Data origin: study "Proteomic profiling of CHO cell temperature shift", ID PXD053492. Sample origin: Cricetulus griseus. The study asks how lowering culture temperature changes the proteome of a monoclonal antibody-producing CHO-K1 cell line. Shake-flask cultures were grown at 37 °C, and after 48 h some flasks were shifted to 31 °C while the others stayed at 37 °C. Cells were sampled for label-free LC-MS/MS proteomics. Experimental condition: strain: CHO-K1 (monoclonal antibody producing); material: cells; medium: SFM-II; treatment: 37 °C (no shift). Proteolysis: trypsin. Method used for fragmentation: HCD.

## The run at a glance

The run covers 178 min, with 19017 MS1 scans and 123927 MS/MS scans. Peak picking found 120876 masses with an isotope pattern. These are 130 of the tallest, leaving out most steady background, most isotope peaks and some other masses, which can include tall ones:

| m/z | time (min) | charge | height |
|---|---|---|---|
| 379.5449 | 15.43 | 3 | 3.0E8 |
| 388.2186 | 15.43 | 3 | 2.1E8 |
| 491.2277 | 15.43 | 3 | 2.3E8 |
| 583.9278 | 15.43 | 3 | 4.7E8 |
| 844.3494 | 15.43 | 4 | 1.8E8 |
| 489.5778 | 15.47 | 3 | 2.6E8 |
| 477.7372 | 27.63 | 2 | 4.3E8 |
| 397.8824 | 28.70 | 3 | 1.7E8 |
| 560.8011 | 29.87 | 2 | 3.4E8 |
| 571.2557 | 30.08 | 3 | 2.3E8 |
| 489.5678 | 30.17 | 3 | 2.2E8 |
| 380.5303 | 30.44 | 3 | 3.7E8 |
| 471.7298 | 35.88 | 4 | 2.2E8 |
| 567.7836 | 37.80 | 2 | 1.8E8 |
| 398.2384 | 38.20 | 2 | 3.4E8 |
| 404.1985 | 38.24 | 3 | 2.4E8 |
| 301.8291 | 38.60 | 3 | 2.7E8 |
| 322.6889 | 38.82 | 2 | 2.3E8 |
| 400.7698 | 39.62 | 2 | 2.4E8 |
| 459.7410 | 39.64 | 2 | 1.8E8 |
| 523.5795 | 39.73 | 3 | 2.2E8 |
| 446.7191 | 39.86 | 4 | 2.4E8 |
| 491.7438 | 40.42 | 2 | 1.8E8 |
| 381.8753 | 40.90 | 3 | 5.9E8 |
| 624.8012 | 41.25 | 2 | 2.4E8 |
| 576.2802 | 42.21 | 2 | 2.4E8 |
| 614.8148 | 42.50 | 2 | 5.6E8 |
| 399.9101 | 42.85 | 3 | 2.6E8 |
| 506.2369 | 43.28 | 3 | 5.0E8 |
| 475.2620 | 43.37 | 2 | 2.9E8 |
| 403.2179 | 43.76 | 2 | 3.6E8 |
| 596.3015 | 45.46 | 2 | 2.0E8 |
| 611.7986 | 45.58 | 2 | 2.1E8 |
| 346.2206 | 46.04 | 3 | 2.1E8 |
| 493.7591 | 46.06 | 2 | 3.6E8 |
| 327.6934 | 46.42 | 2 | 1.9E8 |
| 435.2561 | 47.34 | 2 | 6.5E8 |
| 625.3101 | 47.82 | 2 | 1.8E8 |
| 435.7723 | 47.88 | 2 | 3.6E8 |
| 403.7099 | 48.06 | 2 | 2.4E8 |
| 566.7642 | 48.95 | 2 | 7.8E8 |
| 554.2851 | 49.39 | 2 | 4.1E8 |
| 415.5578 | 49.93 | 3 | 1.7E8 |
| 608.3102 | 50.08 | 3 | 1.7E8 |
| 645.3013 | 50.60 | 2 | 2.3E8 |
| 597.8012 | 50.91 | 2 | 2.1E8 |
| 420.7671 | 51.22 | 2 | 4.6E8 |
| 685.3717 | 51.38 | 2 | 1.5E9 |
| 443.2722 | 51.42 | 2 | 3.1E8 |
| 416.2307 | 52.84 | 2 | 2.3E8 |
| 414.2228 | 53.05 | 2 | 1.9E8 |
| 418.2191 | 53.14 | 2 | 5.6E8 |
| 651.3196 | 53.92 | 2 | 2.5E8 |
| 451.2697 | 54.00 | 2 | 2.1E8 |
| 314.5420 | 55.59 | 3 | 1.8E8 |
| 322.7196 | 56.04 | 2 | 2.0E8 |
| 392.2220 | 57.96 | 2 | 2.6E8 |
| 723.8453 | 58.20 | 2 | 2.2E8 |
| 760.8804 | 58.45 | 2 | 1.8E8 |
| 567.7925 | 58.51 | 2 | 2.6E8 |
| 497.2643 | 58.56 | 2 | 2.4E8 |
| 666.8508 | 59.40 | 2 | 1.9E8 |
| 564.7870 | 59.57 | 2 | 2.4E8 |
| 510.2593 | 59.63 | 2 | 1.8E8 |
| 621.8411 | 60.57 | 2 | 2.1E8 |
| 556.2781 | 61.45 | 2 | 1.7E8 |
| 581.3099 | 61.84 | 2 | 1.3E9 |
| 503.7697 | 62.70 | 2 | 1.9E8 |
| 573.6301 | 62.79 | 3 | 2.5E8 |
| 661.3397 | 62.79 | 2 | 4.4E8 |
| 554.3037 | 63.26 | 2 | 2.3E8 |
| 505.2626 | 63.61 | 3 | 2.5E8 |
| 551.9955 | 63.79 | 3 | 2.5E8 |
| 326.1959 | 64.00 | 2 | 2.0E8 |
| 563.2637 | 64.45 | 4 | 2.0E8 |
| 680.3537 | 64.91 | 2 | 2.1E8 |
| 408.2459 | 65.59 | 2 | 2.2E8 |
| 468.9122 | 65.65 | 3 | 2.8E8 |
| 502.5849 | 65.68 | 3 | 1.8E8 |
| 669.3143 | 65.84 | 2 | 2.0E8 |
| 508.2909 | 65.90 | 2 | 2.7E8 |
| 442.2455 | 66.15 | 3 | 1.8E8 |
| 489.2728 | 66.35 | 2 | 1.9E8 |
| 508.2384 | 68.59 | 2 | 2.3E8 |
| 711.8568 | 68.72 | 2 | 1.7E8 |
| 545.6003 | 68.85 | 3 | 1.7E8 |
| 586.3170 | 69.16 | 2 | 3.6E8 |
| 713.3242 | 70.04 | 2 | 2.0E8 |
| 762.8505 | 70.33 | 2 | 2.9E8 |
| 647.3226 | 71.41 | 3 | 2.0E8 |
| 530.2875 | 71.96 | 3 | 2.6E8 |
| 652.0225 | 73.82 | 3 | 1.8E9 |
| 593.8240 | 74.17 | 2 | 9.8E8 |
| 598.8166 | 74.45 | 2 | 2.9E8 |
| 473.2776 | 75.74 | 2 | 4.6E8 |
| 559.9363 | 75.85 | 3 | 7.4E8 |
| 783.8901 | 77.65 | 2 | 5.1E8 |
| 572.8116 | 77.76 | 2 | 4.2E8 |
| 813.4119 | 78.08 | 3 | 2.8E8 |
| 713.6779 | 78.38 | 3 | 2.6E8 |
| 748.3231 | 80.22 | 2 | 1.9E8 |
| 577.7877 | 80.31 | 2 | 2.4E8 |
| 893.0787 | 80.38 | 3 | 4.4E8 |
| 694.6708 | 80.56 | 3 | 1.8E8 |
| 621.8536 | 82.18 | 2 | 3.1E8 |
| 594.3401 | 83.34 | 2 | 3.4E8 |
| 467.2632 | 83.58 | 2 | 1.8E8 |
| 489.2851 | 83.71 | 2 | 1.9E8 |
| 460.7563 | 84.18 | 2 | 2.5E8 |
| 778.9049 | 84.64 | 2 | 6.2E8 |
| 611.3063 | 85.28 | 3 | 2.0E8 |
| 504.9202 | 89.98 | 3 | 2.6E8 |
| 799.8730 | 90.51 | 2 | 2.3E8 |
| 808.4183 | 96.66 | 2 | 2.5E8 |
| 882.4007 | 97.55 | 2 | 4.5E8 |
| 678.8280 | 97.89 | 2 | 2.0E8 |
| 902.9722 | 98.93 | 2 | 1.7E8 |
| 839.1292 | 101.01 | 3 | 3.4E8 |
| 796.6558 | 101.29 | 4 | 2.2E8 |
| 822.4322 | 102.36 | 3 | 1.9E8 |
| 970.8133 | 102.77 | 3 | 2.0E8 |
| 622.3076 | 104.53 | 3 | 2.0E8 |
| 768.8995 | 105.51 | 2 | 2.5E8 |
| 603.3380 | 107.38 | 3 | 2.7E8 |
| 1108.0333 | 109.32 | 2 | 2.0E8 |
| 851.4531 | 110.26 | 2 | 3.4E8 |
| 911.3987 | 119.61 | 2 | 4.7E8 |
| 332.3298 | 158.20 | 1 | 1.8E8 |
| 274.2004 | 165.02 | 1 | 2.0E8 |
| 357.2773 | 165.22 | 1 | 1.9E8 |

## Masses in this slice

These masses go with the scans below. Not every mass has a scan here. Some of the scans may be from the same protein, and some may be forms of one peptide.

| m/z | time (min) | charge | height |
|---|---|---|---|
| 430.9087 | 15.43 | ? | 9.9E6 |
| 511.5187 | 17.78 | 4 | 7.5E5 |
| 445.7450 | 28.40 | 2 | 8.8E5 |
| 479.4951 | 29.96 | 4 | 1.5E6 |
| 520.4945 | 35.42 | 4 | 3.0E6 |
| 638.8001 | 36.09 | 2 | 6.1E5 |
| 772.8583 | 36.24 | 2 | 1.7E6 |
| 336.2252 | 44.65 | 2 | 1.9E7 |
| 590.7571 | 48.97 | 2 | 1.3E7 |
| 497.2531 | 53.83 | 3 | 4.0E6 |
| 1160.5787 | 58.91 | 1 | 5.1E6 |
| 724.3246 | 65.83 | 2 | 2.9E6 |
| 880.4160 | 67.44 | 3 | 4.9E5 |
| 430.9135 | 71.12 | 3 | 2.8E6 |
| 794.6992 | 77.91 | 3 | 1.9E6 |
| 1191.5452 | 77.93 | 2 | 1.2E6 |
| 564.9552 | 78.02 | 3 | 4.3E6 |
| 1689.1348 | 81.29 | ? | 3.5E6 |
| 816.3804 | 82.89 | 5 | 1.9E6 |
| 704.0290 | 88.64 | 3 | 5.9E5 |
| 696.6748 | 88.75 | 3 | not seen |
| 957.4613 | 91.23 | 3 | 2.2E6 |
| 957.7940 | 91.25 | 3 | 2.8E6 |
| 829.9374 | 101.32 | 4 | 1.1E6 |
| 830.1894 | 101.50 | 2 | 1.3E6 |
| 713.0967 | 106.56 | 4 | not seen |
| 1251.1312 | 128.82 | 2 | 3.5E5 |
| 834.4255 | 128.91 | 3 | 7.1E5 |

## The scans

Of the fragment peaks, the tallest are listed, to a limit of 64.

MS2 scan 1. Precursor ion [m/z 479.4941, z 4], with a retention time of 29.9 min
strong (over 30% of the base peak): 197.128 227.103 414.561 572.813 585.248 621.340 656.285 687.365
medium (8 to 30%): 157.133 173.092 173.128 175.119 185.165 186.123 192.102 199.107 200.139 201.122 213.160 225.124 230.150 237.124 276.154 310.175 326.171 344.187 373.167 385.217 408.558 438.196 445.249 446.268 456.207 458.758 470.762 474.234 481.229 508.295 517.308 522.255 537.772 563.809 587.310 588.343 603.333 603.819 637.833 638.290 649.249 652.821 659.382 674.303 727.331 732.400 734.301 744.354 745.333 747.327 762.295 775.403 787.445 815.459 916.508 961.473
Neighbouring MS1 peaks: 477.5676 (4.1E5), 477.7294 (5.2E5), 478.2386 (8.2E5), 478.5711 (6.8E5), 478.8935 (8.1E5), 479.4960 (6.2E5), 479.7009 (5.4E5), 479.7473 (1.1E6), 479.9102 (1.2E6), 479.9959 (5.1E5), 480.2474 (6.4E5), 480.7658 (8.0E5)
Peaks accounted for: [(276.154, "y2+"), (687.365, "y6+"), (344.187, "y6++"), (815.459, "y7+"), (916.508, "y8+"), (458.758, "y8++"), (508.295, "y9++"), (572.813, "y10++"), (621.340, "y11++"), (414.561, "y11+++"), (173.092, "b3++"), (674.303, "b6+"), (563.809, "y10-H2O++"), (456.207, "b4-H2O+"), (585.248, "b5-H2O+"), (656.285, "b6-H2O+"), (326.171, "int(PEV)")]
Best candidate: ESKEEAPEVTKPSQVEK (firm, 99%)
Looks chimeric with: TAQAAAALSR, charge 2, m/z 480.26; its peaks: y1+ 175.119, y4+ 446.268, y5+ 517.308, y6+ 588.343, y7+ 659.382, y8+ 787.445

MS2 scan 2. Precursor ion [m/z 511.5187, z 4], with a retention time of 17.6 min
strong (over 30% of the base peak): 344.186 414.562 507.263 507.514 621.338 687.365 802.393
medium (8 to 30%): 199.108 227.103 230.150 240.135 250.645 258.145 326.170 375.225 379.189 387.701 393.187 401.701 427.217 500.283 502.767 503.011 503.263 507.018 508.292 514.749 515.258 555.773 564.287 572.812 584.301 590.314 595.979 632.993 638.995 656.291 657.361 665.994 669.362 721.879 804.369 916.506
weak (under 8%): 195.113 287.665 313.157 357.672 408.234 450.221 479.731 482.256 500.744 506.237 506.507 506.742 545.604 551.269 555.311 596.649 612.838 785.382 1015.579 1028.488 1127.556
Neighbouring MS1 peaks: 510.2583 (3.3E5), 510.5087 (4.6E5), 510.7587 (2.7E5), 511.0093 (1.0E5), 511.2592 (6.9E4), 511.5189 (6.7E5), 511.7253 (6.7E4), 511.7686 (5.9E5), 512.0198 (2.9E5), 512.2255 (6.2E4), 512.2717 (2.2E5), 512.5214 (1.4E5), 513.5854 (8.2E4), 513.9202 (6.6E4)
Compared with scan 1, the neutral mass is about 128.10 Da heavier. Shared peaks include that scan's y6+, y6++, y8+, y9++, y10++, y11++ and y11+++. Moved by the same mass: scan 1's b6+ to 802.393 (b7+ here).
Peaks accounted for: [(375.225, "y3+"), (590.314, "y5+"), (687.365, "y6+"), (344.186, "y6++"), (408.234, "y7++"), (916.506, "y8+"), (1015.579, "y9+"), (508.292, "y9++"), (572.812, "y10++"), (621.338, "y11++"), (414.562, "y11+++"), (595.979, "y16+++"), (638.995, "y17+++"), (258.145, "b2+"), (802.393, "b7+"), (401.701, "b7++"), (450.221, "b8++"), (1028.488, "b9+"), (514.749, "b9++"), (1127.556, "b10+"), (564.287, "b10++"), (632.993, "b17+++"), (669.362, "y6-H2O+"), (240.135, "b2-H2O+"), (584.301, "b5-H2O+"), (357.672, "b6-NH3++"), (393.187, "b7-NH3++"), (506.237, "b9-NH3++"), (555.773, "b10-NH3++"), (230.150, "a2+"), (507.018, "p-H2O++++"), (507.263, "p-NH3++++"), (199.108, "int(PE-CO)"), (227.103, "int(PE)"), (326.170, "int(PEV)"), (427.217, "int(PEVT)"), (555.311, "int(PEVTK)"), (506.742, "b9-NH3++ M+1"), (507.514, "p-NH3++++ M+1")]
Best candidate: KESKEEAPEVTKPSQVEK (firm, 99%)

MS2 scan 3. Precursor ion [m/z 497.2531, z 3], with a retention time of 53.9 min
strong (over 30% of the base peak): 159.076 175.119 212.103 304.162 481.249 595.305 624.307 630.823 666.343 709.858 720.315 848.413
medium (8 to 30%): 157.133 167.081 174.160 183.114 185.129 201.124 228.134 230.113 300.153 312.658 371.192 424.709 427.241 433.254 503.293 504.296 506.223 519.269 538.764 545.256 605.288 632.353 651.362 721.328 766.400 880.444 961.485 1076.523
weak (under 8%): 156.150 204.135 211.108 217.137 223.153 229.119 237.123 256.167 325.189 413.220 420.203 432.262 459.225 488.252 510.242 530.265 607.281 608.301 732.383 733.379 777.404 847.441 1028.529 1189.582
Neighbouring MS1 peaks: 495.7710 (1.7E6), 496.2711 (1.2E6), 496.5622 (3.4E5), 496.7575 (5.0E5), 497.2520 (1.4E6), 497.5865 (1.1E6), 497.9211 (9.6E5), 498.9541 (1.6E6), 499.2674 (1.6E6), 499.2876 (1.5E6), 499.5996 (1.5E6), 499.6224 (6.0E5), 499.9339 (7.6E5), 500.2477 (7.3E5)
Peaks accounted for: [(175.119, "y1+"), (304.162, "y2+"), (506.223, "y4+"), (605.288, "y5+"), (720.315, "y6+"), (848.413, "y7+"), (424.709, "y7++"), (961.485, "y8+"), (481.249, "y8++"), (1076.523, "y9+"), (538.764, "y9++"), (595.305, "y10++"), (630.823, "y11++"), (666.343, "y12++"), (709.858, "y13++"), (159.076, "b2+"), (230.113, "b3+"), (212.103, "b3-H2O+"), (157.133, "int(AL-CO)"), (185.129, "int(AL)"), (201.124, "int(LD-CO)"), (229.119, "int(LD)"), (256.167, "int(AAL)"), (300.153, "int(ALD)"), (371.192, "int(AALD)")]
Best candidate: ASAALDIKDVSDER (firm, 99%)

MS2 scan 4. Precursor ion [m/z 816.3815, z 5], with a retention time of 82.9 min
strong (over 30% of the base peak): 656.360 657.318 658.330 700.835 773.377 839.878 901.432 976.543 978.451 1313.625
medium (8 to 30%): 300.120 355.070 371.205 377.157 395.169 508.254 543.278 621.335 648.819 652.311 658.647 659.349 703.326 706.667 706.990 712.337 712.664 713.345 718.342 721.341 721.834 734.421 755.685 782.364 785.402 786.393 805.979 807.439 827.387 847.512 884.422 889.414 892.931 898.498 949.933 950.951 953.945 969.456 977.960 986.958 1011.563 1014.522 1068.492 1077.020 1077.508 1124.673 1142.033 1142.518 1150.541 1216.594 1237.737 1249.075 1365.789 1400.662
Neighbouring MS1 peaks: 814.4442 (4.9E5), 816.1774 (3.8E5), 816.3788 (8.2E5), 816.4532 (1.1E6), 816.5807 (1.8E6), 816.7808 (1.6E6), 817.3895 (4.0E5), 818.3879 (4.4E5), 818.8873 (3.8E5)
Peaks accounted for: [(371.205, "y3+"), (773.377, "y7+"), (901.432, "y8+"), (1014.522, "y9+"), (1216.594, "y11+"), (1313.625, "y12+"), (657.318, "y12++"), (1400.662, "y13+"), (700.835, "y13++"), (782.364, "y14++"), (839.878, "y15++"), (889.414, "y16++"), (953.945, "y17++"), (721.341, "y20+++"), (1077.508, "b11+"), (786.393, "b15++"), (986.958, "b19++"), (1150.541, "b22++"), (884.422, "y8-NH3+"), (648.819, "y12-NH3++"), (652.311, "b13-H2O++"), (892.931, "b17-NH3++"), (949.933, "b18-NH3++"), (977.960, "b19-H2O++"), (978.451, "b19-NH3++"), (1077.020, "b21-H2O++"), (1142.033, "b22-NH3++"), (1249.075, "b24-NH3++"), (300.120, "int(SPD)")]
Best candidate: QSPDHPTVGASMLHITENGPTEVDYSPSDIQDSSLSHK as its M+1 isotope (good, 85%)

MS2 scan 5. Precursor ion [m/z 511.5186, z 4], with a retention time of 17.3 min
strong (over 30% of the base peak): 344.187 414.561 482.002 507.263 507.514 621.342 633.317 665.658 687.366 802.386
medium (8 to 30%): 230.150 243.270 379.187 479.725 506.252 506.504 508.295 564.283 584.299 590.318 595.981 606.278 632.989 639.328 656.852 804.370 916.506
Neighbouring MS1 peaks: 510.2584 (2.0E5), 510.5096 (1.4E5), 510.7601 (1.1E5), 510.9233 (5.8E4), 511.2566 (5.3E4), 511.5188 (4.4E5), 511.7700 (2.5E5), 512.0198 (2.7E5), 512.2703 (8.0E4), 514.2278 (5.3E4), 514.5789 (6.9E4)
Same precursor as scan 2 and at about the same time. The peaks in common include scan 2's y5+, y6+, y6++, y8+, y9++, y11++, y11+++ and y16+++.
Peaks accounted for: [(590.318, "y5+"), (687.366, "y6+"), (344.187, "y6++"), (916.506, "y8+"), (508.295, "y9++"), (621.342, "y11++"), (414.561, "y11+++"), (656.852, "y12++"), (595.981, "y16+++"), (802.386, "b7+"), (564.283, "b10++"), (632.989, "b17+++"), (584.299, "b5-H2O+"), (230.150, "a2+"), (507.263, "p-NH3++++"), (507.514, "p-NH3++++ M+1")]
Best candidate: KESKEEAPEVTKPSQVEK (good, 90%)

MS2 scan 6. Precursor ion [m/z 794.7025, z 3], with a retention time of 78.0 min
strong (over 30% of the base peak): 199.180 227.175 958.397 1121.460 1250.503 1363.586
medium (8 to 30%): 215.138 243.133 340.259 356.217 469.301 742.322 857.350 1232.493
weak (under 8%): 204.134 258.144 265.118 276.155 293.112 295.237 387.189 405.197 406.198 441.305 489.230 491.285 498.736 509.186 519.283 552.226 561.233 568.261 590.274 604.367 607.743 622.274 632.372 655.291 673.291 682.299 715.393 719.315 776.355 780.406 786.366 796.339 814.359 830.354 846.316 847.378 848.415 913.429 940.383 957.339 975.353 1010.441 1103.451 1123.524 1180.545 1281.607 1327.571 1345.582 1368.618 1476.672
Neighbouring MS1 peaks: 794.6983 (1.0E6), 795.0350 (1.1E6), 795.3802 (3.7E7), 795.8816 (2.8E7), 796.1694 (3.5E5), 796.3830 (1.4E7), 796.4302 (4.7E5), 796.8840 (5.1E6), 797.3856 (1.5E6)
Peaks accounted for: [(204.134, "y2+"), (590.274, "y5+"), (719.315, "y6+"), (847.378, "y7+"), (1010.441, "y8+"), (1123.524, "y9+"), (1180.545, "y10+"), (1281.607, "y11+"), (1368.618, "y12+"), (814.359, "b8+"), (913.429, "b9+"), (830.354, "y7-NH3+"), (776.355, "y14-NH3++"), (796.339, "b8-H2O+"), (786.366, "a8+")]
Best candidate: QGESPVSEVTSTGLYQEEQEGK (good, 90%)
Looks chimeric with: LLLEYTDSSYEEK, charge 2, m/z 795.38; its peaks: b2+ 227.175, y2+ 276.155, b3+ 340.259, y3+ 405.197, b4+ 469.301, y4+ 568.261, y5+ 655.291, y6+ 742.322, y7+ 857.350, y8+ 958.397, y9+ 1121.460, y10+ 1250.503, y11+ 1363.586, y12+ 1476.672

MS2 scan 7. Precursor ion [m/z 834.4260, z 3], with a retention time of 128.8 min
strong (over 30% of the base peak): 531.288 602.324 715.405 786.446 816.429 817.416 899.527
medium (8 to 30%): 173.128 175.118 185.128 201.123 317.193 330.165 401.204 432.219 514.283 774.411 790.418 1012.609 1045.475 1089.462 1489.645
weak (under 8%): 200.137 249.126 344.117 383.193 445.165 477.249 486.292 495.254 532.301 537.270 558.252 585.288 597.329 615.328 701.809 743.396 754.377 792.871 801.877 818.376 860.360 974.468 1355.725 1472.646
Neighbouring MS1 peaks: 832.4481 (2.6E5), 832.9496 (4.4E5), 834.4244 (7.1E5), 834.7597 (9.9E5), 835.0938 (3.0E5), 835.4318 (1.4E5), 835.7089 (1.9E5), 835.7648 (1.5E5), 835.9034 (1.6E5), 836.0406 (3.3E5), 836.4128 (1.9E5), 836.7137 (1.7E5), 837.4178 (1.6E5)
Peaks accounted for: [(175.118, "y1+"), (317.193, "y3+"), (432.219, "y4+"), (531.288, "y5+"), (602.324, "y6+"), (715.405, "y7+"), (786.446, "y8+"), (899.527, "y9+"), (1012.609, "y10+"), (1355.725, "y14+"), (201.123, "b2+"), (330.165, "b3+"), (401.204, "b4+"), (514.283, "b5+"), (615.328, "b6+"), (743.396, "b7+"), (974.468, "b9+"), (1489.645, "b15+"), (383.193, "b4-H2O+"), (597.329, "b6-H2O+"), (1472.646, "b15-NH3+"), (173.128, "a2+"), (486.292, "a5+"), (185.128, "int(AL)"), (344.117, "int(GDGN)")]
Best candidate: SLEALTQC[Carbamidomethyl]AATGDGNILALAVDAAR (firm, 99%)

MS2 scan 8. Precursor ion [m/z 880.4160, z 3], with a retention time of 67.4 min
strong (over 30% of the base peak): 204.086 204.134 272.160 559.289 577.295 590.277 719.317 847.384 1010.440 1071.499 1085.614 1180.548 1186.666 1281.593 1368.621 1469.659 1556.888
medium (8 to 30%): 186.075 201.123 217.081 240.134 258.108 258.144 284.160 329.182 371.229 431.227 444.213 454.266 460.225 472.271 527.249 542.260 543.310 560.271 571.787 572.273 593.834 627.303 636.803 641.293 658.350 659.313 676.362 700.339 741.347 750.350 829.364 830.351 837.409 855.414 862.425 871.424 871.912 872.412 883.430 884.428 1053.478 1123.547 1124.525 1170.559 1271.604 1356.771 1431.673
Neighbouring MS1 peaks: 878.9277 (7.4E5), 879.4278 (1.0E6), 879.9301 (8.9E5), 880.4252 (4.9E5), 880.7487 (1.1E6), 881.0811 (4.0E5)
Against scan 6, this peptide measures about 257.14 Da heavier. The peaks in common include scan 6's y2+, y5+, y6+, y7+, y8+, y10+, y11+ and y12+. Moved by the same mass: that scan's b8+ to 1071.499 (b10+ here), b9+ to 1170.559 (b11+ here).
Peaks accounted for: [(204.134, "y2+"), (590.277, "y5+"), (719.317, "y6+"), (847.384, "y7+"), (1010.440, "y8+"), (1180.548, "y10+"), (1281.593, "y11+"), (641.293, "y11++"), (1368.621, "y12+"), (1469.659, "y13+"), (258.144, "b2+"), (572.273, "b5+"), (855.414, "b8+"), (1071.499, "b10+"), (1170.559, "b11+"), (1271.604, "b12+"), (444.213, "y4-NH3+"), (829.364, "y7-H2O+"), (830.351, "y7-NH3+"), (240.134, "b2-H2O+"), (837.409, "b8-H2O+"), (1053.478, "b10-H2O+"), (527.249, "b10-H2O++"), (627.303, "b12-H2O++"), (750.350, "b15-NH3++"), (201.123, "int(VT)"), (217.081, "int(ES)"), (258.108, "int(QE)"), (272.160, "int(TGL)"), (284.160, "int(SPV)")]
Best candidate: EKQGESPVSEVTSTGLYQEEQEGK (firm, 99%)

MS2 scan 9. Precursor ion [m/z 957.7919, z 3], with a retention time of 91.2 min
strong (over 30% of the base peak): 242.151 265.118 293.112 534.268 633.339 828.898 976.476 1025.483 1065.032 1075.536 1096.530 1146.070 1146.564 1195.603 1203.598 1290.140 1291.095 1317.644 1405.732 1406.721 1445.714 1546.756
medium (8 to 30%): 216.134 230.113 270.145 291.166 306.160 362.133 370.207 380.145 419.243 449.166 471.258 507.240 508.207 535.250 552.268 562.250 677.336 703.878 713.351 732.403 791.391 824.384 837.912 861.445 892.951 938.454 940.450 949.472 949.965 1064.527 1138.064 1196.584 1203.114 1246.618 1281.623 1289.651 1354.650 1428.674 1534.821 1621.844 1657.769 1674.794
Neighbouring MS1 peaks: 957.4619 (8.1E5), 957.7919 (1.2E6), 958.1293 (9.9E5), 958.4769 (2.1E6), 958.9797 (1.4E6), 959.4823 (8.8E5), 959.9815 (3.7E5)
Peaks accounted for: [(291.166, "y3+"), (507.240, "y5+"), (677.336, "y7+"), (791.391, "y8+"), (938.454, "y9+"), (1025.483, "y10+"), (1096.530, "y11+"), (1195.603, "y12+"), (1405.732, "y14+"), (1065.032, "y20++"), (1146.564, "y21++"), (1203.114, "y22++"), (1246.618, "y23++"), (1290.140, "y24++"), (1354.650, "y25++"), (293.112, "b2+"), (380.145, "b3+"), (1291.095, "b23++"), (216.134, "y2-H2O+"), (1138.064, "y21-NH3++"), (1281.623, "y24-NH3++"), (362.133, "b3-H2O+"), (449.166, "b4-H2O+"), (562.250, "b5-H2O+"), (265.118, "a2+")]
Best candidate: YESSLYSQ[Deamidated]EYSKPIVASFNGLSEGSK (speculative, 25%) / YESSLYSQEYSKPIVASFNGLSEGSK as its M+1 isotope (speculative, 10%)

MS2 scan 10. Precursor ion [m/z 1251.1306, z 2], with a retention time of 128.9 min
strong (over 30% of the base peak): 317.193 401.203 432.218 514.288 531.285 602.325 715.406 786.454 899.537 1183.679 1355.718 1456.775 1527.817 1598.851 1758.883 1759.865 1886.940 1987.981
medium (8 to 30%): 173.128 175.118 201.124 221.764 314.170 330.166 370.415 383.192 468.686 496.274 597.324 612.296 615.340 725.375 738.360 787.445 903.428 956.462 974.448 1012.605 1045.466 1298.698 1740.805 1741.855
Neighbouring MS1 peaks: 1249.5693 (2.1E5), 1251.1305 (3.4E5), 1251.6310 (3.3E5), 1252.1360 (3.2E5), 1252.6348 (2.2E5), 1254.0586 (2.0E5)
Same neutral mass as scan 7, at another charge and at about the same time. Shared peaks include scan 7's y4+, y5+, y6+, y7+, y8+, y9+, y10+ and y14+.
Peaks accounted for: [(175.118, "y1+"), (317.193, "y3+"), (432.218, "y4+"), (531.285, "y5+"), (602.325, "y6+"), (715.406, "y7+"), (786.454, "y8+"), (899.537, "y9+"), (1012.605, "y10+"), (1183.679, "y12+"), (1298.698, "y13+"), (1355.718, "y14+"), (1456.775, "y15+"), (1527.817, "y16+"), (1598.851, "y17+"), (1758.883, "y18+"), (1886.940, "y19+"), (1987.981, "y20+"), (201.124, "b2+"), (330.166, "b3+"), (401.203, "b4+"), (514.288, "b5+"), (615.340, "b6+"), (903.428, "b8+"), (974.448, "b9+"), (1741.855, "y18-NH3+"), (383.192, "b4-H2O+"), (496.274, "b5-H2O+"), (597.324, "b6-H2O+"), (725.375, "b7-H2O+"), (956.462, "b9-H2O+"), (173.128, "a2+"), (314.170, "int(LEA)")]
Best candidate: SLEALTQC[Carbamidomethyl]AATGDGNILALAVDAAR (firm, 99%)

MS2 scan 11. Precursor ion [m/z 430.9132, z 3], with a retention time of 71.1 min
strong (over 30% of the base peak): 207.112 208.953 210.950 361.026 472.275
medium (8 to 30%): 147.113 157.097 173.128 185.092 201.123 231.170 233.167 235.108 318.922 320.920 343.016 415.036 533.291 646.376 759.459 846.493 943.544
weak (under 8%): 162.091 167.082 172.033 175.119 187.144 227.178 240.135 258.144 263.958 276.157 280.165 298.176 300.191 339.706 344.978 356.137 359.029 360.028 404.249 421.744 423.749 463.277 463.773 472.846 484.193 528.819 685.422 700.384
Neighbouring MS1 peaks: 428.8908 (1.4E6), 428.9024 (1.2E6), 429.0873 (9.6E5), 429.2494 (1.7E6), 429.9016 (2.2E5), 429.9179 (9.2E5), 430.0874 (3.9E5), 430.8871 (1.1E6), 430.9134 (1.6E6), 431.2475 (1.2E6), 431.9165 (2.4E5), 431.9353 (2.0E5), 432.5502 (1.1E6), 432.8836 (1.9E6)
Peaks accounted for: [(147.113, "y1+"), (276.157, "y2+"), (404.249, "y3+"), (533.291, "y4+"), (646.376, "y5+"), (759.459, "y6+"), (846.493, "y7+"), (423.749, "y7++"), (943.544, "y8+"), (472.275, "y8++"), (528.819, "y9++"), (235.108, "b2+"), (258.144, "y2-H2O+"), (207.112, "a2+"), (157.097, "int(PS-CO)"), (167.082, "int(PS-H2O)"), (173.128, "int(SL-CO)"), (185.092, "int(PS)"), (201.123, "int(SL)"), (280.165, "int(IPS-H2O)"), (298.176, "int(IPS)")]
Best candidate: SFIPSLIEKEK (firm, 99%)

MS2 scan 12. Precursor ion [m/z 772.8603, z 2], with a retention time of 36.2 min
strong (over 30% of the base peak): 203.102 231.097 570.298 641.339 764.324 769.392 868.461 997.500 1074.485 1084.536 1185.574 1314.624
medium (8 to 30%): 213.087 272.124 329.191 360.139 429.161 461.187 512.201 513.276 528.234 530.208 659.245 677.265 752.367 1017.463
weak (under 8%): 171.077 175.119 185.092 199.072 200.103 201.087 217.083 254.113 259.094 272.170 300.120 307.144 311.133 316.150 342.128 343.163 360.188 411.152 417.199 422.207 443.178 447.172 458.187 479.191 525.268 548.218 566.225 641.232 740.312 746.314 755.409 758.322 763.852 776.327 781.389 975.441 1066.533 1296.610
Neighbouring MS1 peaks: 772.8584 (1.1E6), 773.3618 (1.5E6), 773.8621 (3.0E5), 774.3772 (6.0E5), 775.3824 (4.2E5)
Peaks accounted for: [(175.119, "y1+"), (272.170, "y2+"), (329.191, "y3+"), (513.276, "y5+"), (570.298, "y6+"), (641.339, "y7+"), (769.392, "y8+"), (868.461, "y9+"), (997.500, "y10+"), (1084.536, "y11+"), (1185.574, "y12+"), (1314.624, "y13+"), (231.097, "b2+"), (360.139, "b3+"), (461.187, "b4+"), (548.218, "b5+"), (677.265, "b6+"), (776.327, "b7+"), (752.367, "y8-NH3+"), (1066.533, "y11-H2O+"), (1296.610, "y13-H2O+"), (213.087, "b2-H2O+"), (342.128, "b3-H2O+"), (443.178, "b4-H2O+"), (530.208, "b5-H2O+"), (659.245, "b6-H2O+"), (758.322, "b7-H2O+"), (203.102, "a2+"), (763.852, "p-H2O++"), (185.092, "int(PS)"), (199.072, "int(SE-H2O)"), (200.103, "int(QA)"), (217.083, "int(SE)"), (259.094, "int(EE)"), (316.150, "int(SEV)"), (417.199, "int(TSEV)"), (447.172, "int(EETS)")]
Best candidate: TEETSEVQAGPSGPR (firm, 99%)

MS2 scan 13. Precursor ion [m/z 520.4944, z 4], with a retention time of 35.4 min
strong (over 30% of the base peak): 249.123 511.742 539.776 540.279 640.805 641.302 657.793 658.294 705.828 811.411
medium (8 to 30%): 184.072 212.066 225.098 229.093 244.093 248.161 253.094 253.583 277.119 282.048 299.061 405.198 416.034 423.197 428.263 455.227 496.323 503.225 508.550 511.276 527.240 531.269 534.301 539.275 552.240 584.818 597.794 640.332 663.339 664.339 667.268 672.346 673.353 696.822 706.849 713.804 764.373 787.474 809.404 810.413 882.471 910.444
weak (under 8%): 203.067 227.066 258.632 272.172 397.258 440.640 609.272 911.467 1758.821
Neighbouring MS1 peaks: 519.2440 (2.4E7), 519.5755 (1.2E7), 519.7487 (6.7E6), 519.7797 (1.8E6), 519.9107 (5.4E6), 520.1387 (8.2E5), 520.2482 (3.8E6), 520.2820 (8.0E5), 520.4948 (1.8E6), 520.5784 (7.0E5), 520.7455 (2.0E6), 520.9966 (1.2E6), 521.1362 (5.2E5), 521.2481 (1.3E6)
Peaks accounted for: [(397.258, "y3+"), (496.323, "y4+"), (882.471, "y8+"), (584.818, "y11++"), (706.849, "y13++"), (764.373, "y14++"), (225.098, "b2+"), (423.197, "b4+"), (552.240, "b5+"), (667.268, "b6+"), (640.332, "y12-H2O++")]
Best candidate: HSPTEDDESAKAEADVHIK (good, 90%)

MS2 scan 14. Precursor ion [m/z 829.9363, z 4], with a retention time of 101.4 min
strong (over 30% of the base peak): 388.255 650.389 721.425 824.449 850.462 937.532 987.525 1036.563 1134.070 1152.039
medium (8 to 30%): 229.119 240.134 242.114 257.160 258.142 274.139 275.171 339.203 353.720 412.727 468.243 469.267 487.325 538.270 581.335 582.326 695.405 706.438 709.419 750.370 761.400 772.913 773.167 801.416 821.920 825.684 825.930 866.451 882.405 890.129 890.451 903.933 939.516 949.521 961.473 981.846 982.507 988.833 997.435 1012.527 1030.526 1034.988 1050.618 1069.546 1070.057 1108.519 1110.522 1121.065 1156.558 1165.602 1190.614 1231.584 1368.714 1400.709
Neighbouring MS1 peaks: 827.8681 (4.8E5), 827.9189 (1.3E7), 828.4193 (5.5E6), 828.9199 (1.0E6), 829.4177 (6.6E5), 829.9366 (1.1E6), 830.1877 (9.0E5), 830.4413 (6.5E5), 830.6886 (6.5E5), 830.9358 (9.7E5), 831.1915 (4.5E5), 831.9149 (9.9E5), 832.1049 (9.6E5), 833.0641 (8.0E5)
Peaks accounted for: [(275.171, "y2+"), (388.255, "y3+"), (487.325, "y4+"), (650.389, "y5+"), (721.425, "y6+"), (850.462, "y7+"), (949.521, "y8+"), (1036.563, "y9+"), (1165.602, "y10+"), (1069.546, "y18++"), (1134.070, "y19++"), (1190.614, "y20++"), (987.525, "y25+++"), (772.913, "y26++++"), (229.119, "b2+"), (582.326, "b5+"), (695.405, "b6+"), (824.449, "b7+"), (412.727, "b7++"), (937.532, "b8+"), (469.267, "b8++"), (1050.618, "b9+"), (257.160, "y2-H2O+"), (258.142, "y2-NH3+"), (339.203, "b3-H2O+"), (581.335, "b10-H2O++"), (825.684, "p-NH3++++"), (468.243, "int(PQLE)"), (773.167, "y26++++ M+1"), (825.930, "p-NH3++++ M+1"), (1070.057, "y18++ M+1")]
Best candidate: DIKPQLELIEDEEKLKETESVEAYVIQK (firm, 99%)

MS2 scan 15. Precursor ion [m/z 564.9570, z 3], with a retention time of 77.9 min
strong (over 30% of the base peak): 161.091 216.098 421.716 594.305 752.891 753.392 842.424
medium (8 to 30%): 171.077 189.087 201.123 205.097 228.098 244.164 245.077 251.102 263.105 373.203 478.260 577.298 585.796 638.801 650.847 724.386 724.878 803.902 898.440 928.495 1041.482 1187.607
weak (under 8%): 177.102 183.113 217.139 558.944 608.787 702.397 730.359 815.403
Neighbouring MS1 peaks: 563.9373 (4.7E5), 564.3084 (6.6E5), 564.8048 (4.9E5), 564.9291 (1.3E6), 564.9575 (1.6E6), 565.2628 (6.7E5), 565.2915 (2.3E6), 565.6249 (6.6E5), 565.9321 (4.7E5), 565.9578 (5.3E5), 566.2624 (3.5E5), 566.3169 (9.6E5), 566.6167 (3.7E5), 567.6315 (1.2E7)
Peaks accounted for: [(373.203, "y3+"), (577.298, "y5+"), (1187.607, "y10+"), (594.305, "y10++"), (650.847, "y11++"), (724.386, "y12++"), (752.891, "y13++"), (189.087, "b2+"), (585.796, "y10-NH3++"), (171.077, "b2-H2O+"), (228.098, "b3-H2O+"), (161.091, "a2+"), (177.102, "int(GF-CO)"), (205.097, "int(GF)"), (245.077, "int(ED)"), (263.105, "int(DF)"), (753.392, "y13++ M+1")]
Best candidate: STGFIPIREDFGPEK (good, 90%)

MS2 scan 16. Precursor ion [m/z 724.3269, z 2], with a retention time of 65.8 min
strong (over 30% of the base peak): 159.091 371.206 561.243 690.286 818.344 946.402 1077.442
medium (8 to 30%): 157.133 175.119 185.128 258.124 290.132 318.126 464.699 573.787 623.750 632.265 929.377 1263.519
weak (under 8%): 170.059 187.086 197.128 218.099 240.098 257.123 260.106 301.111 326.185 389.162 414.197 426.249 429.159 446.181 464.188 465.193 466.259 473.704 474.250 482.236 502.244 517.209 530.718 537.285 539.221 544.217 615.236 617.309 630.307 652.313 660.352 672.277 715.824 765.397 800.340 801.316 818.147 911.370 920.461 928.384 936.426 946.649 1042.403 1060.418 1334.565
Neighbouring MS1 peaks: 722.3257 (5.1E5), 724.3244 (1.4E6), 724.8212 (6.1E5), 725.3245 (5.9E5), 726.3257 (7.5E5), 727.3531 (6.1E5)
Peaks accounted for: [(175.119, "y1+"), (464.188, "y3+"), (561.243, "y4+"), (690.286, "y5+"), (818.344, "y6+"), (946.402, "y7+"), (473.704, "y7++"), (1077.442, "y8+"), (539.221, "y8++"), (1263.519, "y9+"), (632.265, "y9++"), (1334.565, "y10+"), (185.128, "b2+"), (371.206, "b3+"), (502.244, "b4+"), (630.307, "b5+"), (446.181, "y3-H2O+"), (544.217, "y4-NH3+"), (672.277, "y5-H2O+"), (800.340, "y6-H2O+"), (801.316, "y6-NH3+"), (928.384, "y7-H2O+"), (929.377, "y7-NH3+"), (464.699, "y7-H2O++"), (465.193, "y7-NH3++"), (1060.418, "y8-NH3+"), (623.750, "y9-NH3++"), (157.133, "a2+"), (474.250, "a4+"), (257.123, "int(QQ)"), (258.124, "int(AW)"), (260.106, "int(MQ)"), (290.132, "int(WM-CO)"), (318.126, "int(WM)"), (389.162, "int(AWM)"), (517.209, "int(MQQE)"), (159.091, "imm. W")]
Best candidate: LAWMQQEPC[Carbamidomethyl]ER (firm, 99%)

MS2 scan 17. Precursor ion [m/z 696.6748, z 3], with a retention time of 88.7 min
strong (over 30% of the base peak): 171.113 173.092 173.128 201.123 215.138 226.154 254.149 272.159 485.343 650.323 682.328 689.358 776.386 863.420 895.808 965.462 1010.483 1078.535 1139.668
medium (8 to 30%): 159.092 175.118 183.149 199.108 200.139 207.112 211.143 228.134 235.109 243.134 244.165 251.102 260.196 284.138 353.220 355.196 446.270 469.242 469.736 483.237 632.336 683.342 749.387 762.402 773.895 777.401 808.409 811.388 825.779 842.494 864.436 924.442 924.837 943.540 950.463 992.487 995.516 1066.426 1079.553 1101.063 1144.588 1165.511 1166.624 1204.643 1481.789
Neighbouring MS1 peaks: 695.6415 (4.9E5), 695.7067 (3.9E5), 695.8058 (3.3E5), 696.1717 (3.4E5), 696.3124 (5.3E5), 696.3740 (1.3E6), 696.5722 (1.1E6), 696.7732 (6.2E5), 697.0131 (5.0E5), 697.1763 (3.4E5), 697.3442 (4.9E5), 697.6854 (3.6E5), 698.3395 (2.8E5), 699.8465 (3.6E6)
Peaks accounted for: [(175.118, "y1+"), (446.270, "y4+"), (632.336, "y6+"), (689.358, "y7+"), (776.386, "y8+"), (863.420, "y9+"), (1010.483, "y10+"), (682.328, "b6+"), (965.462, "b8+"), (483.237, "b8++"), (1078.535, "b9+"), (992.487, "y10-H2O+"), (254.149, "int(GTI-H2O)"), (272.159, "int(GTI)"), (159.092, "imm. W")]
Best candidate: AFHPTQPWIFSSGADGTIR (firm, 99%)

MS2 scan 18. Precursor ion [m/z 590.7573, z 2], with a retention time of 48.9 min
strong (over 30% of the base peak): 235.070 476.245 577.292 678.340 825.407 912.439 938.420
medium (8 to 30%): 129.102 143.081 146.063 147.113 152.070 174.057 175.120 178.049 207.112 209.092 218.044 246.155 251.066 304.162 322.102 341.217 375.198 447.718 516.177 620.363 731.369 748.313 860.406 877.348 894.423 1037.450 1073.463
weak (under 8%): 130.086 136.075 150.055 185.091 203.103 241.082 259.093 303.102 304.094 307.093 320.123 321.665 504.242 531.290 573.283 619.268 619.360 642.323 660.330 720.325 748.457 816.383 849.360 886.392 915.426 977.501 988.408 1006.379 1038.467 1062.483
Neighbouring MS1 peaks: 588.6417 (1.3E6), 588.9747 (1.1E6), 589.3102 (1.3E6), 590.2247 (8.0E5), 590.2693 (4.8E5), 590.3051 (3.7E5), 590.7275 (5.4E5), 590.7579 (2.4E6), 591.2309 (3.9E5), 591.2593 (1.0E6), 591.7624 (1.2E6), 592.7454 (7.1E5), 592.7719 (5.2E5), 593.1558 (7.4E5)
Peaks accounted for: [(175.120, "y1+"), (304.162, "y2+"), (619.268, "b4+"), (748.313, "b5+"), (877.348, "b6+"), (849.360, "a6+")]
Best candidate: M[Oxidation]EWREEER (tentative, 55%)

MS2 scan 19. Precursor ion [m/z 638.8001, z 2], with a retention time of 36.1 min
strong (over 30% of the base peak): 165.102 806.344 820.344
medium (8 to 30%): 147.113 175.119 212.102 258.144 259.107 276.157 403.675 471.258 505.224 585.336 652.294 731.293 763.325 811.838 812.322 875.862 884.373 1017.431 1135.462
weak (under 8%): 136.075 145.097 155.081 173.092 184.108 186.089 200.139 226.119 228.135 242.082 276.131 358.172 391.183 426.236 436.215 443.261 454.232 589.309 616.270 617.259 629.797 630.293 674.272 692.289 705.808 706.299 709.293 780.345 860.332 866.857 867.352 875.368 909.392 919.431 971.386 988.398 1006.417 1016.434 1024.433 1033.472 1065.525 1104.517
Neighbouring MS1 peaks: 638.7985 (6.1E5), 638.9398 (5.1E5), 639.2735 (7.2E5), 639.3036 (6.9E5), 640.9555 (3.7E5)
Peaks accounted for: [(175.119, "y1+"), (709.293, "y6+"), (806.344, "y7+"), (403.675, "y7++"), (919.431, "y8+"), (1033.472, "y9+"), (1104.517, "y10+"), (173.092, "b2+"), (358.172, "b4+"), (471.258, "b5+"), (155.081, "b2-H2O+"), (226.119, "b3-H2O+"), (454.232, "b5-NH3+"), (145.097, "a2+"), (443.261, "a5+"), (629.797, "p-H2O++"), (630.293, "p-NH3++")]
Best candidate: ATANLPAC[Carbamidomethyl]STDR (firm, 99%)
Looks chimeric with: FQNDRTEDEQFNDEK, charge 3, m/z 638.94; its peaks: y1+ 147.113, y2+ 276.157, y3+ 391.183, y4+ 505.224, y5+ 652.294, y7+ 909.392, b8+ 1006.417, b9+ 1135.462

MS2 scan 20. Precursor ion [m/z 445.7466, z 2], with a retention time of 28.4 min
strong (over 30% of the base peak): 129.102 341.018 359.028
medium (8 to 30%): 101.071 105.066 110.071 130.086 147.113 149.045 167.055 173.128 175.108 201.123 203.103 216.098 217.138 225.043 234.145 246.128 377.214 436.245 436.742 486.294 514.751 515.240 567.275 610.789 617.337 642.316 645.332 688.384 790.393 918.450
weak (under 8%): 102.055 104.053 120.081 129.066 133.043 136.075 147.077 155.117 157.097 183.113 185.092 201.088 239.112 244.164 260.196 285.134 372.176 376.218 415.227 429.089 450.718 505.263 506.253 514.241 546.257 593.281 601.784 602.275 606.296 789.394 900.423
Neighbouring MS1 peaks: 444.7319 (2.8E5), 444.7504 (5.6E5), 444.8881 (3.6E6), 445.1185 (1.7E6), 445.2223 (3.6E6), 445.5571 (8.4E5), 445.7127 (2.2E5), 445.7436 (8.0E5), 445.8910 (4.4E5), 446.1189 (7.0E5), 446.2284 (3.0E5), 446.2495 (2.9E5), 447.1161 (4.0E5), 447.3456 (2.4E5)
Peaks accounted for: [(147.113, "y1+"), (260.196, "y2+"), (486.294, "y4+"), (688.384, "y6+"), (203.103, "b2+"), (129.102, "y1-H2O+"), (130.086, "y1-NH3+"), (185.092, "b2-H2O+"), (175.108, "a2+"), (436.742, "p-H2O++"), (102.055, "imm. E")]
Best candidate: TTTTPEIK (fair, 70%)

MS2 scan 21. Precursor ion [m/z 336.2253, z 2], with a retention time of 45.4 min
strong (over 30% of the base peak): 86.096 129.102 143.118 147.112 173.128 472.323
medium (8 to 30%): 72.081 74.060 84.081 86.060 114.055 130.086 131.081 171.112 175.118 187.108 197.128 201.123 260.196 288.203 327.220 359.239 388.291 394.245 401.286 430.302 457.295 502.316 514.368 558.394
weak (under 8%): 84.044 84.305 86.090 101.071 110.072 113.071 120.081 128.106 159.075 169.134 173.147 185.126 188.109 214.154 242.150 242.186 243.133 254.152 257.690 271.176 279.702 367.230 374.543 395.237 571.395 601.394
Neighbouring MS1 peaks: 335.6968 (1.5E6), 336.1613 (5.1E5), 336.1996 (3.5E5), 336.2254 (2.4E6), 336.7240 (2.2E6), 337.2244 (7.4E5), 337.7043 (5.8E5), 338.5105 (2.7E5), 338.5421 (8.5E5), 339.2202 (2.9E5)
Peaks accounted for: no assignments
Best candidate: no reliable match

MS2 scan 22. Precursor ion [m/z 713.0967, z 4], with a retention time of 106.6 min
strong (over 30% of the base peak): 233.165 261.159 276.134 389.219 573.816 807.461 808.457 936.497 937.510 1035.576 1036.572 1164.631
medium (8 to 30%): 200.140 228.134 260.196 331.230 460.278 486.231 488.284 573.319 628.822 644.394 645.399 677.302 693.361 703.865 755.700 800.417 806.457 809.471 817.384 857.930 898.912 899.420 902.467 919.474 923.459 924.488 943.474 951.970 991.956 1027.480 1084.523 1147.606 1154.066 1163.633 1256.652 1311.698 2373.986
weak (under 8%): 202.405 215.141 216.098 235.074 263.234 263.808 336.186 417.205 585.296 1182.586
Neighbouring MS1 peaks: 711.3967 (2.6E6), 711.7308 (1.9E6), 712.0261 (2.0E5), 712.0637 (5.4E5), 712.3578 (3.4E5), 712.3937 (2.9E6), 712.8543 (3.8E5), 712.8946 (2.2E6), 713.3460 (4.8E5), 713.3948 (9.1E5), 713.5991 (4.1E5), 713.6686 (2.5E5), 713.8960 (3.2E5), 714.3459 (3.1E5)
Peaks accounted for: [(923.459, "y8+"), (1256.652, "y11+"), (628.822, "y11++"), (817.384, "y14++"), (898.912, "y15++"), (1027.480, "y17++"), (216.098, "b2+"), (486.231, "b5+"), (585.296, "b6+"), (693.361, "y12-H2O++"), (899.420, "y15++ M+1")]
Best candidate: NTVGNVPLAWYDDFPHVGYDLDGKR as its M+1 isotope (good, 90%)

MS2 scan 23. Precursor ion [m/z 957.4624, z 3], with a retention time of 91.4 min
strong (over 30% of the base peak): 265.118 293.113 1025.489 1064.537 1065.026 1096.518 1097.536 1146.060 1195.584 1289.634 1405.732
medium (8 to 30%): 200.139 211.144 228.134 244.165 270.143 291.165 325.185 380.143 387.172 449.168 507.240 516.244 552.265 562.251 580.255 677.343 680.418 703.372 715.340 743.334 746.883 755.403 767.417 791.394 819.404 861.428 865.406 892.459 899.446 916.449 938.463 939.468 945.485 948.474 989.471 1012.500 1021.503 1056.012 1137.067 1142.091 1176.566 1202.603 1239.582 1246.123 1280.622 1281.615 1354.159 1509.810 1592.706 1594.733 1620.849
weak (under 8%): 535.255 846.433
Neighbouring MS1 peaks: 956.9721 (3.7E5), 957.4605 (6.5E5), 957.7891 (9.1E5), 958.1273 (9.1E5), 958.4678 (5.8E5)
Peaks accounted for: [(291.165, "y3+"), (507.240, "y5+"), (677.343, "y7+"), (791.394, "y8+"), (938.463, "y9+"), (1025.489, "y10+"), (1096.518, "y11+"), (1195.584, "y12+"), (1405.732, "y14+"), (703.372, "y14++"), (767.417, "y15++"), (1620.849, "y16+"), (892.459, "y17++"), (1064.537, "y20++"), (1146.060, "y21++"), (1202.603, "y22++"), (1246.123, "y23++"), (1289.634, "y24++"), (1354.159, "y25++"), (293.113, "b2+"), (380.143, "b3+"), (580.255, "b5+"), (743.334, "b6+"), (1097.536, "b19++"), (948.474, "y18-NH3++"), (1012.500, "y19-NH3++"), (1056.012, "y20-NH3++"), (1137.067, "y21-H2O++"), (1280.622, "y24-H2O++"), (449.168, "b4-H2O+"), (562.251, "b5-H2O+"), (1281.615, "b23-H2O++"), (265.118, "a2+"), (552.265, "a5+"), (211.144, "int(PI)"), (939.468, "y9+ M+1")]
Best candidate: YESSLYSQEYSKPIVASFNGLSEGSK (firm, 99%)

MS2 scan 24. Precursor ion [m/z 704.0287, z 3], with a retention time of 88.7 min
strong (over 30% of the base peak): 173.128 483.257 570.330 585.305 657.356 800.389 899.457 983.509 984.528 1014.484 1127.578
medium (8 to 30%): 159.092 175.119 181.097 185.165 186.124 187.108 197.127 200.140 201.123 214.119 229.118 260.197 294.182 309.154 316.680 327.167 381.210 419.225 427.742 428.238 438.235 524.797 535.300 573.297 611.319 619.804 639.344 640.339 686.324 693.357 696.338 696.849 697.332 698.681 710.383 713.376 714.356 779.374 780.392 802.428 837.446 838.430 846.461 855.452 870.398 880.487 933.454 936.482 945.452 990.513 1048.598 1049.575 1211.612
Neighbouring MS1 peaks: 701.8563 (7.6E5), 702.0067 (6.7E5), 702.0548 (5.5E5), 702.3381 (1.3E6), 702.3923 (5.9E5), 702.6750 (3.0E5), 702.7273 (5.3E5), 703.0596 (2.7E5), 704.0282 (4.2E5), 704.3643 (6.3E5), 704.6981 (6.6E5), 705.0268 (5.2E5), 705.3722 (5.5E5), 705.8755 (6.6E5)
Peaks accounted for: [(294.182, "y2+"), (381.210, "y3+"), (438.235, "y4+"), (585.305, "y5+"), (713.376, "y6+"), (800.389, "y7+"), (899.457, "y8+"), (1014.484, "y9+"), (1127.578, "y10+"), (570.330, "b6+"), (657.356, "b7+"), (855.452, "b9+"), (428.238, "b9++"), (983.509, "b10+"), (1211.612, "b12+"), (696.338, "y6-NH3+"), (619.804, "y11-NH3++"), (639.344, "b7-H2O+"), (640.339, "b7-NH3+"), (837.446, "b9-H2O+"), (838.430, "b9-NH3+"), (419.225, "b9-H2O++"), (483.257, "b10-H2O++"), (187.108, "int(VS)"), (201.123, "int(ID-CO)"), (229.118, "int(ID)"), (309.154, "int(PTQ-H2O)"), (327.167, "int(PTQ)")]
Best candidate: KLGGDVSPTQIDVSQFGSFK (firm, 99%)

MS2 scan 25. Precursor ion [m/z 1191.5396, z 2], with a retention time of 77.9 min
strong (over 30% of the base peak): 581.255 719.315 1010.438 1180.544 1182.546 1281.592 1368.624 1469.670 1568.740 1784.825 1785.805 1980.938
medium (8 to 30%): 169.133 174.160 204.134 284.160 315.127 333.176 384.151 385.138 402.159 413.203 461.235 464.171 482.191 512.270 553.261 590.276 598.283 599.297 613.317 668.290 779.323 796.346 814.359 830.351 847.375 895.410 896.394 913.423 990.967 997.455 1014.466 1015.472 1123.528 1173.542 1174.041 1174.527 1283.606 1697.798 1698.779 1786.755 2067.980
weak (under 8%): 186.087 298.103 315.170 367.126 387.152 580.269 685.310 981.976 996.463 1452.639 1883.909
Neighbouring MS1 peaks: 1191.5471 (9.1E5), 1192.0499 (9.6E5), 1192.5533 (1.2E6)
Same neutral mass as scan 6, at another charge and at about the same time. Recurring here: that scan's y5+, y6+, y7+, y8+, y9+, y10+, y11+ and y12+.
Peaks accounted for: [(204.134, "y2+"), (333.176, "y3+"), (461.235, "y4+"), (590.276, "y5+"), (719.315, "y6+"), (847.375, "y7+"), (1010.438, "y8+"), (1123.528, "y9+"), (1180.544, "y10+"), (1281.592, "y11+"), (1368.624, "y12+"), (1469.670, "y13+"), (1568.740, "y14+"), (1697.798, "y15+"), (1784.825, "y16+"), (1883.909, "y17+"), (1980.938, "y18+"), (990.967, "y18++"), (2067.980, "y19+"), (186.087, "b2+"), (315.127, "b3+"), (402.159, "b4+"), (598.283, "b6+"), (685.310, "b7+"), (814.359, "b8+"), (913.423, "b9+"), (1014.466, "b10+"), (315.170, "y3-H2O+"), (830.351, "y7-NH3+"), (1452.639, "y13-NH3+"), (981.976, "y18-H2O++"), (298.103, "b3-NH3+"), (384.151, "b4-H2O+"), (385.138, "b4-NH3+"), (482.191, "b5-NH3+"), (580.269, "b6-H2O+"), (581.255, "b6-NH3+"), (668.290, "b7-NH3+"), (796.346, "b8-H2O+"), (895.410, "b9-H2O+"), (896.394, "b9-NH3+"), (996.463, "b10-H2O+"), (997.455, "b10-NH3+"), (1182.546, "p-H2O++"), (284.160, "int(SPV)"), (387.152, "int(QEE)"), (413.203, "int(ESPV)"), (512.270, "int(PVSEV)"), (613.317, "int(PVSEVT)"), (1015.472, "b10+ M+1")]
Best candidate: QGESPVSEVTSTGLYQEEQEGK (good, 90%)

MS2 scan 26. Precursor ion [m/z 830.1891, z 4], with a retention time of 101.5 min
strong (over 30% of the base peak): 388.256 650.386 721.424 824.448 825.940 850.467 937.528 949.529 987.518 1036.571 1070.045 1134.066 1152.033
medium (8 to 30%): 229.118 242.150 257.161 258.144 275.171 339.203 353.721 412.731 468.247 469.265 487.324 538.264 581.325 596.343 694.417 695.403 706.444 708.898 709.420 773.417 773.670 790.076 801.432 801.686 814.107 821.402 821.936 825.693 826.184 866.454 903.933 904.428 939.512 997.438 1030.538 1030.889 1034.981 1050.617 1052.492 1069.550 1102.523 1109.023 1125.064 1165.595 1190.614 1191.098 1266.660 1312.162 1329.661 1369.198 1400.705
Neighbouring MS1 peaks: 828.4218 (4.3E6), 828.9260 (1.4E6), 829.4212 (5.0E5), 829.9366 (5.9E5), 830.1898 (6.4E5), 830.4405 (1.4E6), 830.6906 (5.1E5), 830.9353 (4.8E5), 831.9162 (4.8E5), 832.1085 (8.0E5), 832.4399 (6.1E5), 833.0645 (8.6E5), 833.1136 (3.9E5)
Peaks accounted for: [(275.171, "y2+"), (388.256, "y3+"), (487.324, "y4+"), (650.386, "y5+"), (721.424, "y6+"), (850.467, "y7+"), (949.529, "y8+"), (1036.571, "y9+"), (1165.595, "y10+"), (1266.660, "y11+"), (1069.550, "y18++"), (1134.066, "y19++"), (1190.614, "y20++"), (987.518, "y25+++"), (229.118, "b2+"), (695.403, "b6+"), (824.448, "b7+"), (412.731, "b7++"), (937.528, "b8+"), (469.265, "b8++"), (1050.617, "b9+"), (790.076, "b20+++"), (257.161, "y2-H2O+"), (258.144, "y2-NH3+"), (1125.064, "y19-H2O++"), (339.203, "b3-H2O+"), (581.325, "b10-H2O++"), (825.693, "p-NH3++++"), (242.150, "int(QL)"), (468.247, "int(PQLE)"), (694.417, "int(PQLELI)"), (825.940, "p-NH3++++ M+1"), (826.184, "p-NH3++++ M+2"), (1070.045, "y18++ M+1")]
Best candidate: DIKPQLELIEDEEKLKETESVEAYVIQK as its M+1 isotope (firm, 99%)

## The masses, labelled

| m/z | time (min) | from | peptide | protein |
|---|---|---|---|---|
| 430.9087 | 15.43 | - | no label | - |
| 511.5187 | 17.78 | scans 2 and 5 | KESKEEAPEVTKPSQVEK | Map1b |
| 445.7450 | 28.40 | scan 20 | TTTTPEIK (uncertain) | Map1b, if the peptide is right |
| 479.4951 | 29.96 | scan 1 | ESKEEAPEVTKPSQVEK | Map1b |
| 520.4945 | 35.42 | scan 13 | HSPTEDDESAKAEADVHIK | Map1b |
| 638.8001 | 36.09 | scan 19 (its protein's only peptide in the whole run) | ATANLPAC[Carbamidomethyl]STDR | Ubac1 (rests on one peptide) |
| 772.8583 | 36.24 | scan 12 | TEETSEVQAGPSGPR | Bop1 |
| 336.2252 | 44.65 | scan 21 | no label | - |
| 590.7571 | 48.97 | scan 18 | M[Oxidation]EWREEER (uncertain) | - |
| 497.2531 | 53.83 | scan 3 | ASAALDIKDVSDER | Map1b |
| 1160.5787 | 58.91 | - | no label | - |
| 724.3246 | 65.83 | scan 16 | LAWMQQEPC[Carbamidomethyl]ER | Bop1 |
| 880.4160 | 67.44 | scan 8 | EKQGESPVSEVTSTGLYQEEQEGK | Map1b |
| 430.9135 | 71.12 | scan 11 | SFIPSLIEKEK | Bop1 |
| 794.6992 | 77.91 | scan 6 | QGESPVSEVTSTGLYQEEQEGK | Map1b |
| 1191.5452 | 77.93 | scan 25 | QGESPVSEVTSTGLYQEEQEGK | Map1b |
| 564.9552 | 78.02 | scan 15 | STGFIPIREDFGPEK | Map1b |
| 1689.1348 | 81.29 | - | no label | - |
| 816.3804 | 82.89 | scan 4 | QSPDHPTVGASMLHITENGPTEVDYSPSDIQDSSLSHK as its M+1 isotope | Map1b |
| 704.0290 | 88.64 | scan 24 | KLGGDVSPTQIDVSQFGSFK | Map1b |
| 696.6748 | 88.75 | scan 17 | AFHPTQPWIFSSGADGTIR | Bop1 |
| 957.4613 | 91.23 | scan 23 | YESSLYSQEYSKPIVASFNGLSEGSK | Map1b |
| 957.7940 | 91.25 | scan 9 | YESSLYSQ[Deamidated]EYSKPIVASFNGLSEGSK (only a guess) | Map1b, if the peptide is right |
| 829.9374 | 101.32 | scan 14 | DIKPQLELIEDEEKLKETESVEAYVIQK | Map1b |
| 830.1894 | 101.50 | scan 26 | DIKPQLELIEDEEKLKETESVEAYVIQK as its M+1 isotope | Map1b |
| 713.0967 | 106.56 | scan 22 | NTVGNVPLAWYDDFPHVGYDLDGKR as its M+1 isotope | Bop1 |
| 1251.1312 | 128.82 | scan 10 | SLEALTQC[Carbamidomethyl]AATGDGNILALAVDAAR | Mmut |
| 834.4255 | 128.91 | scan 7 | SLEALTQC[Carbamidomethyl]AATGDGNILALAVDAAR | Mmut |

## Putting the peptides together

- Scans 1, 2, 3, 4, 5, 6, 8, 13, 14, 15, 23, 24, 25 and 26: 11 peptides of Microtubule-associated protein 1B (Map1b, A0A8C2MBL3). These scans cover residues 559-576, 852-879, 968-986, 1164-1189, 1234-1247, 1432-1470, 1490-1509 and 1660-1697 of its 2462 residues. Scans 9 and 20 may belong here too.
- Scans 11, 12, 16, 17 and 22: 5 peptides of Ribosome biogenesis protein BOP1 (Bop1, A0A9J7JHG5). These scans cover residues 80-94, 118-142, 229-239, 312-322 and 709-727 of its 730 residues.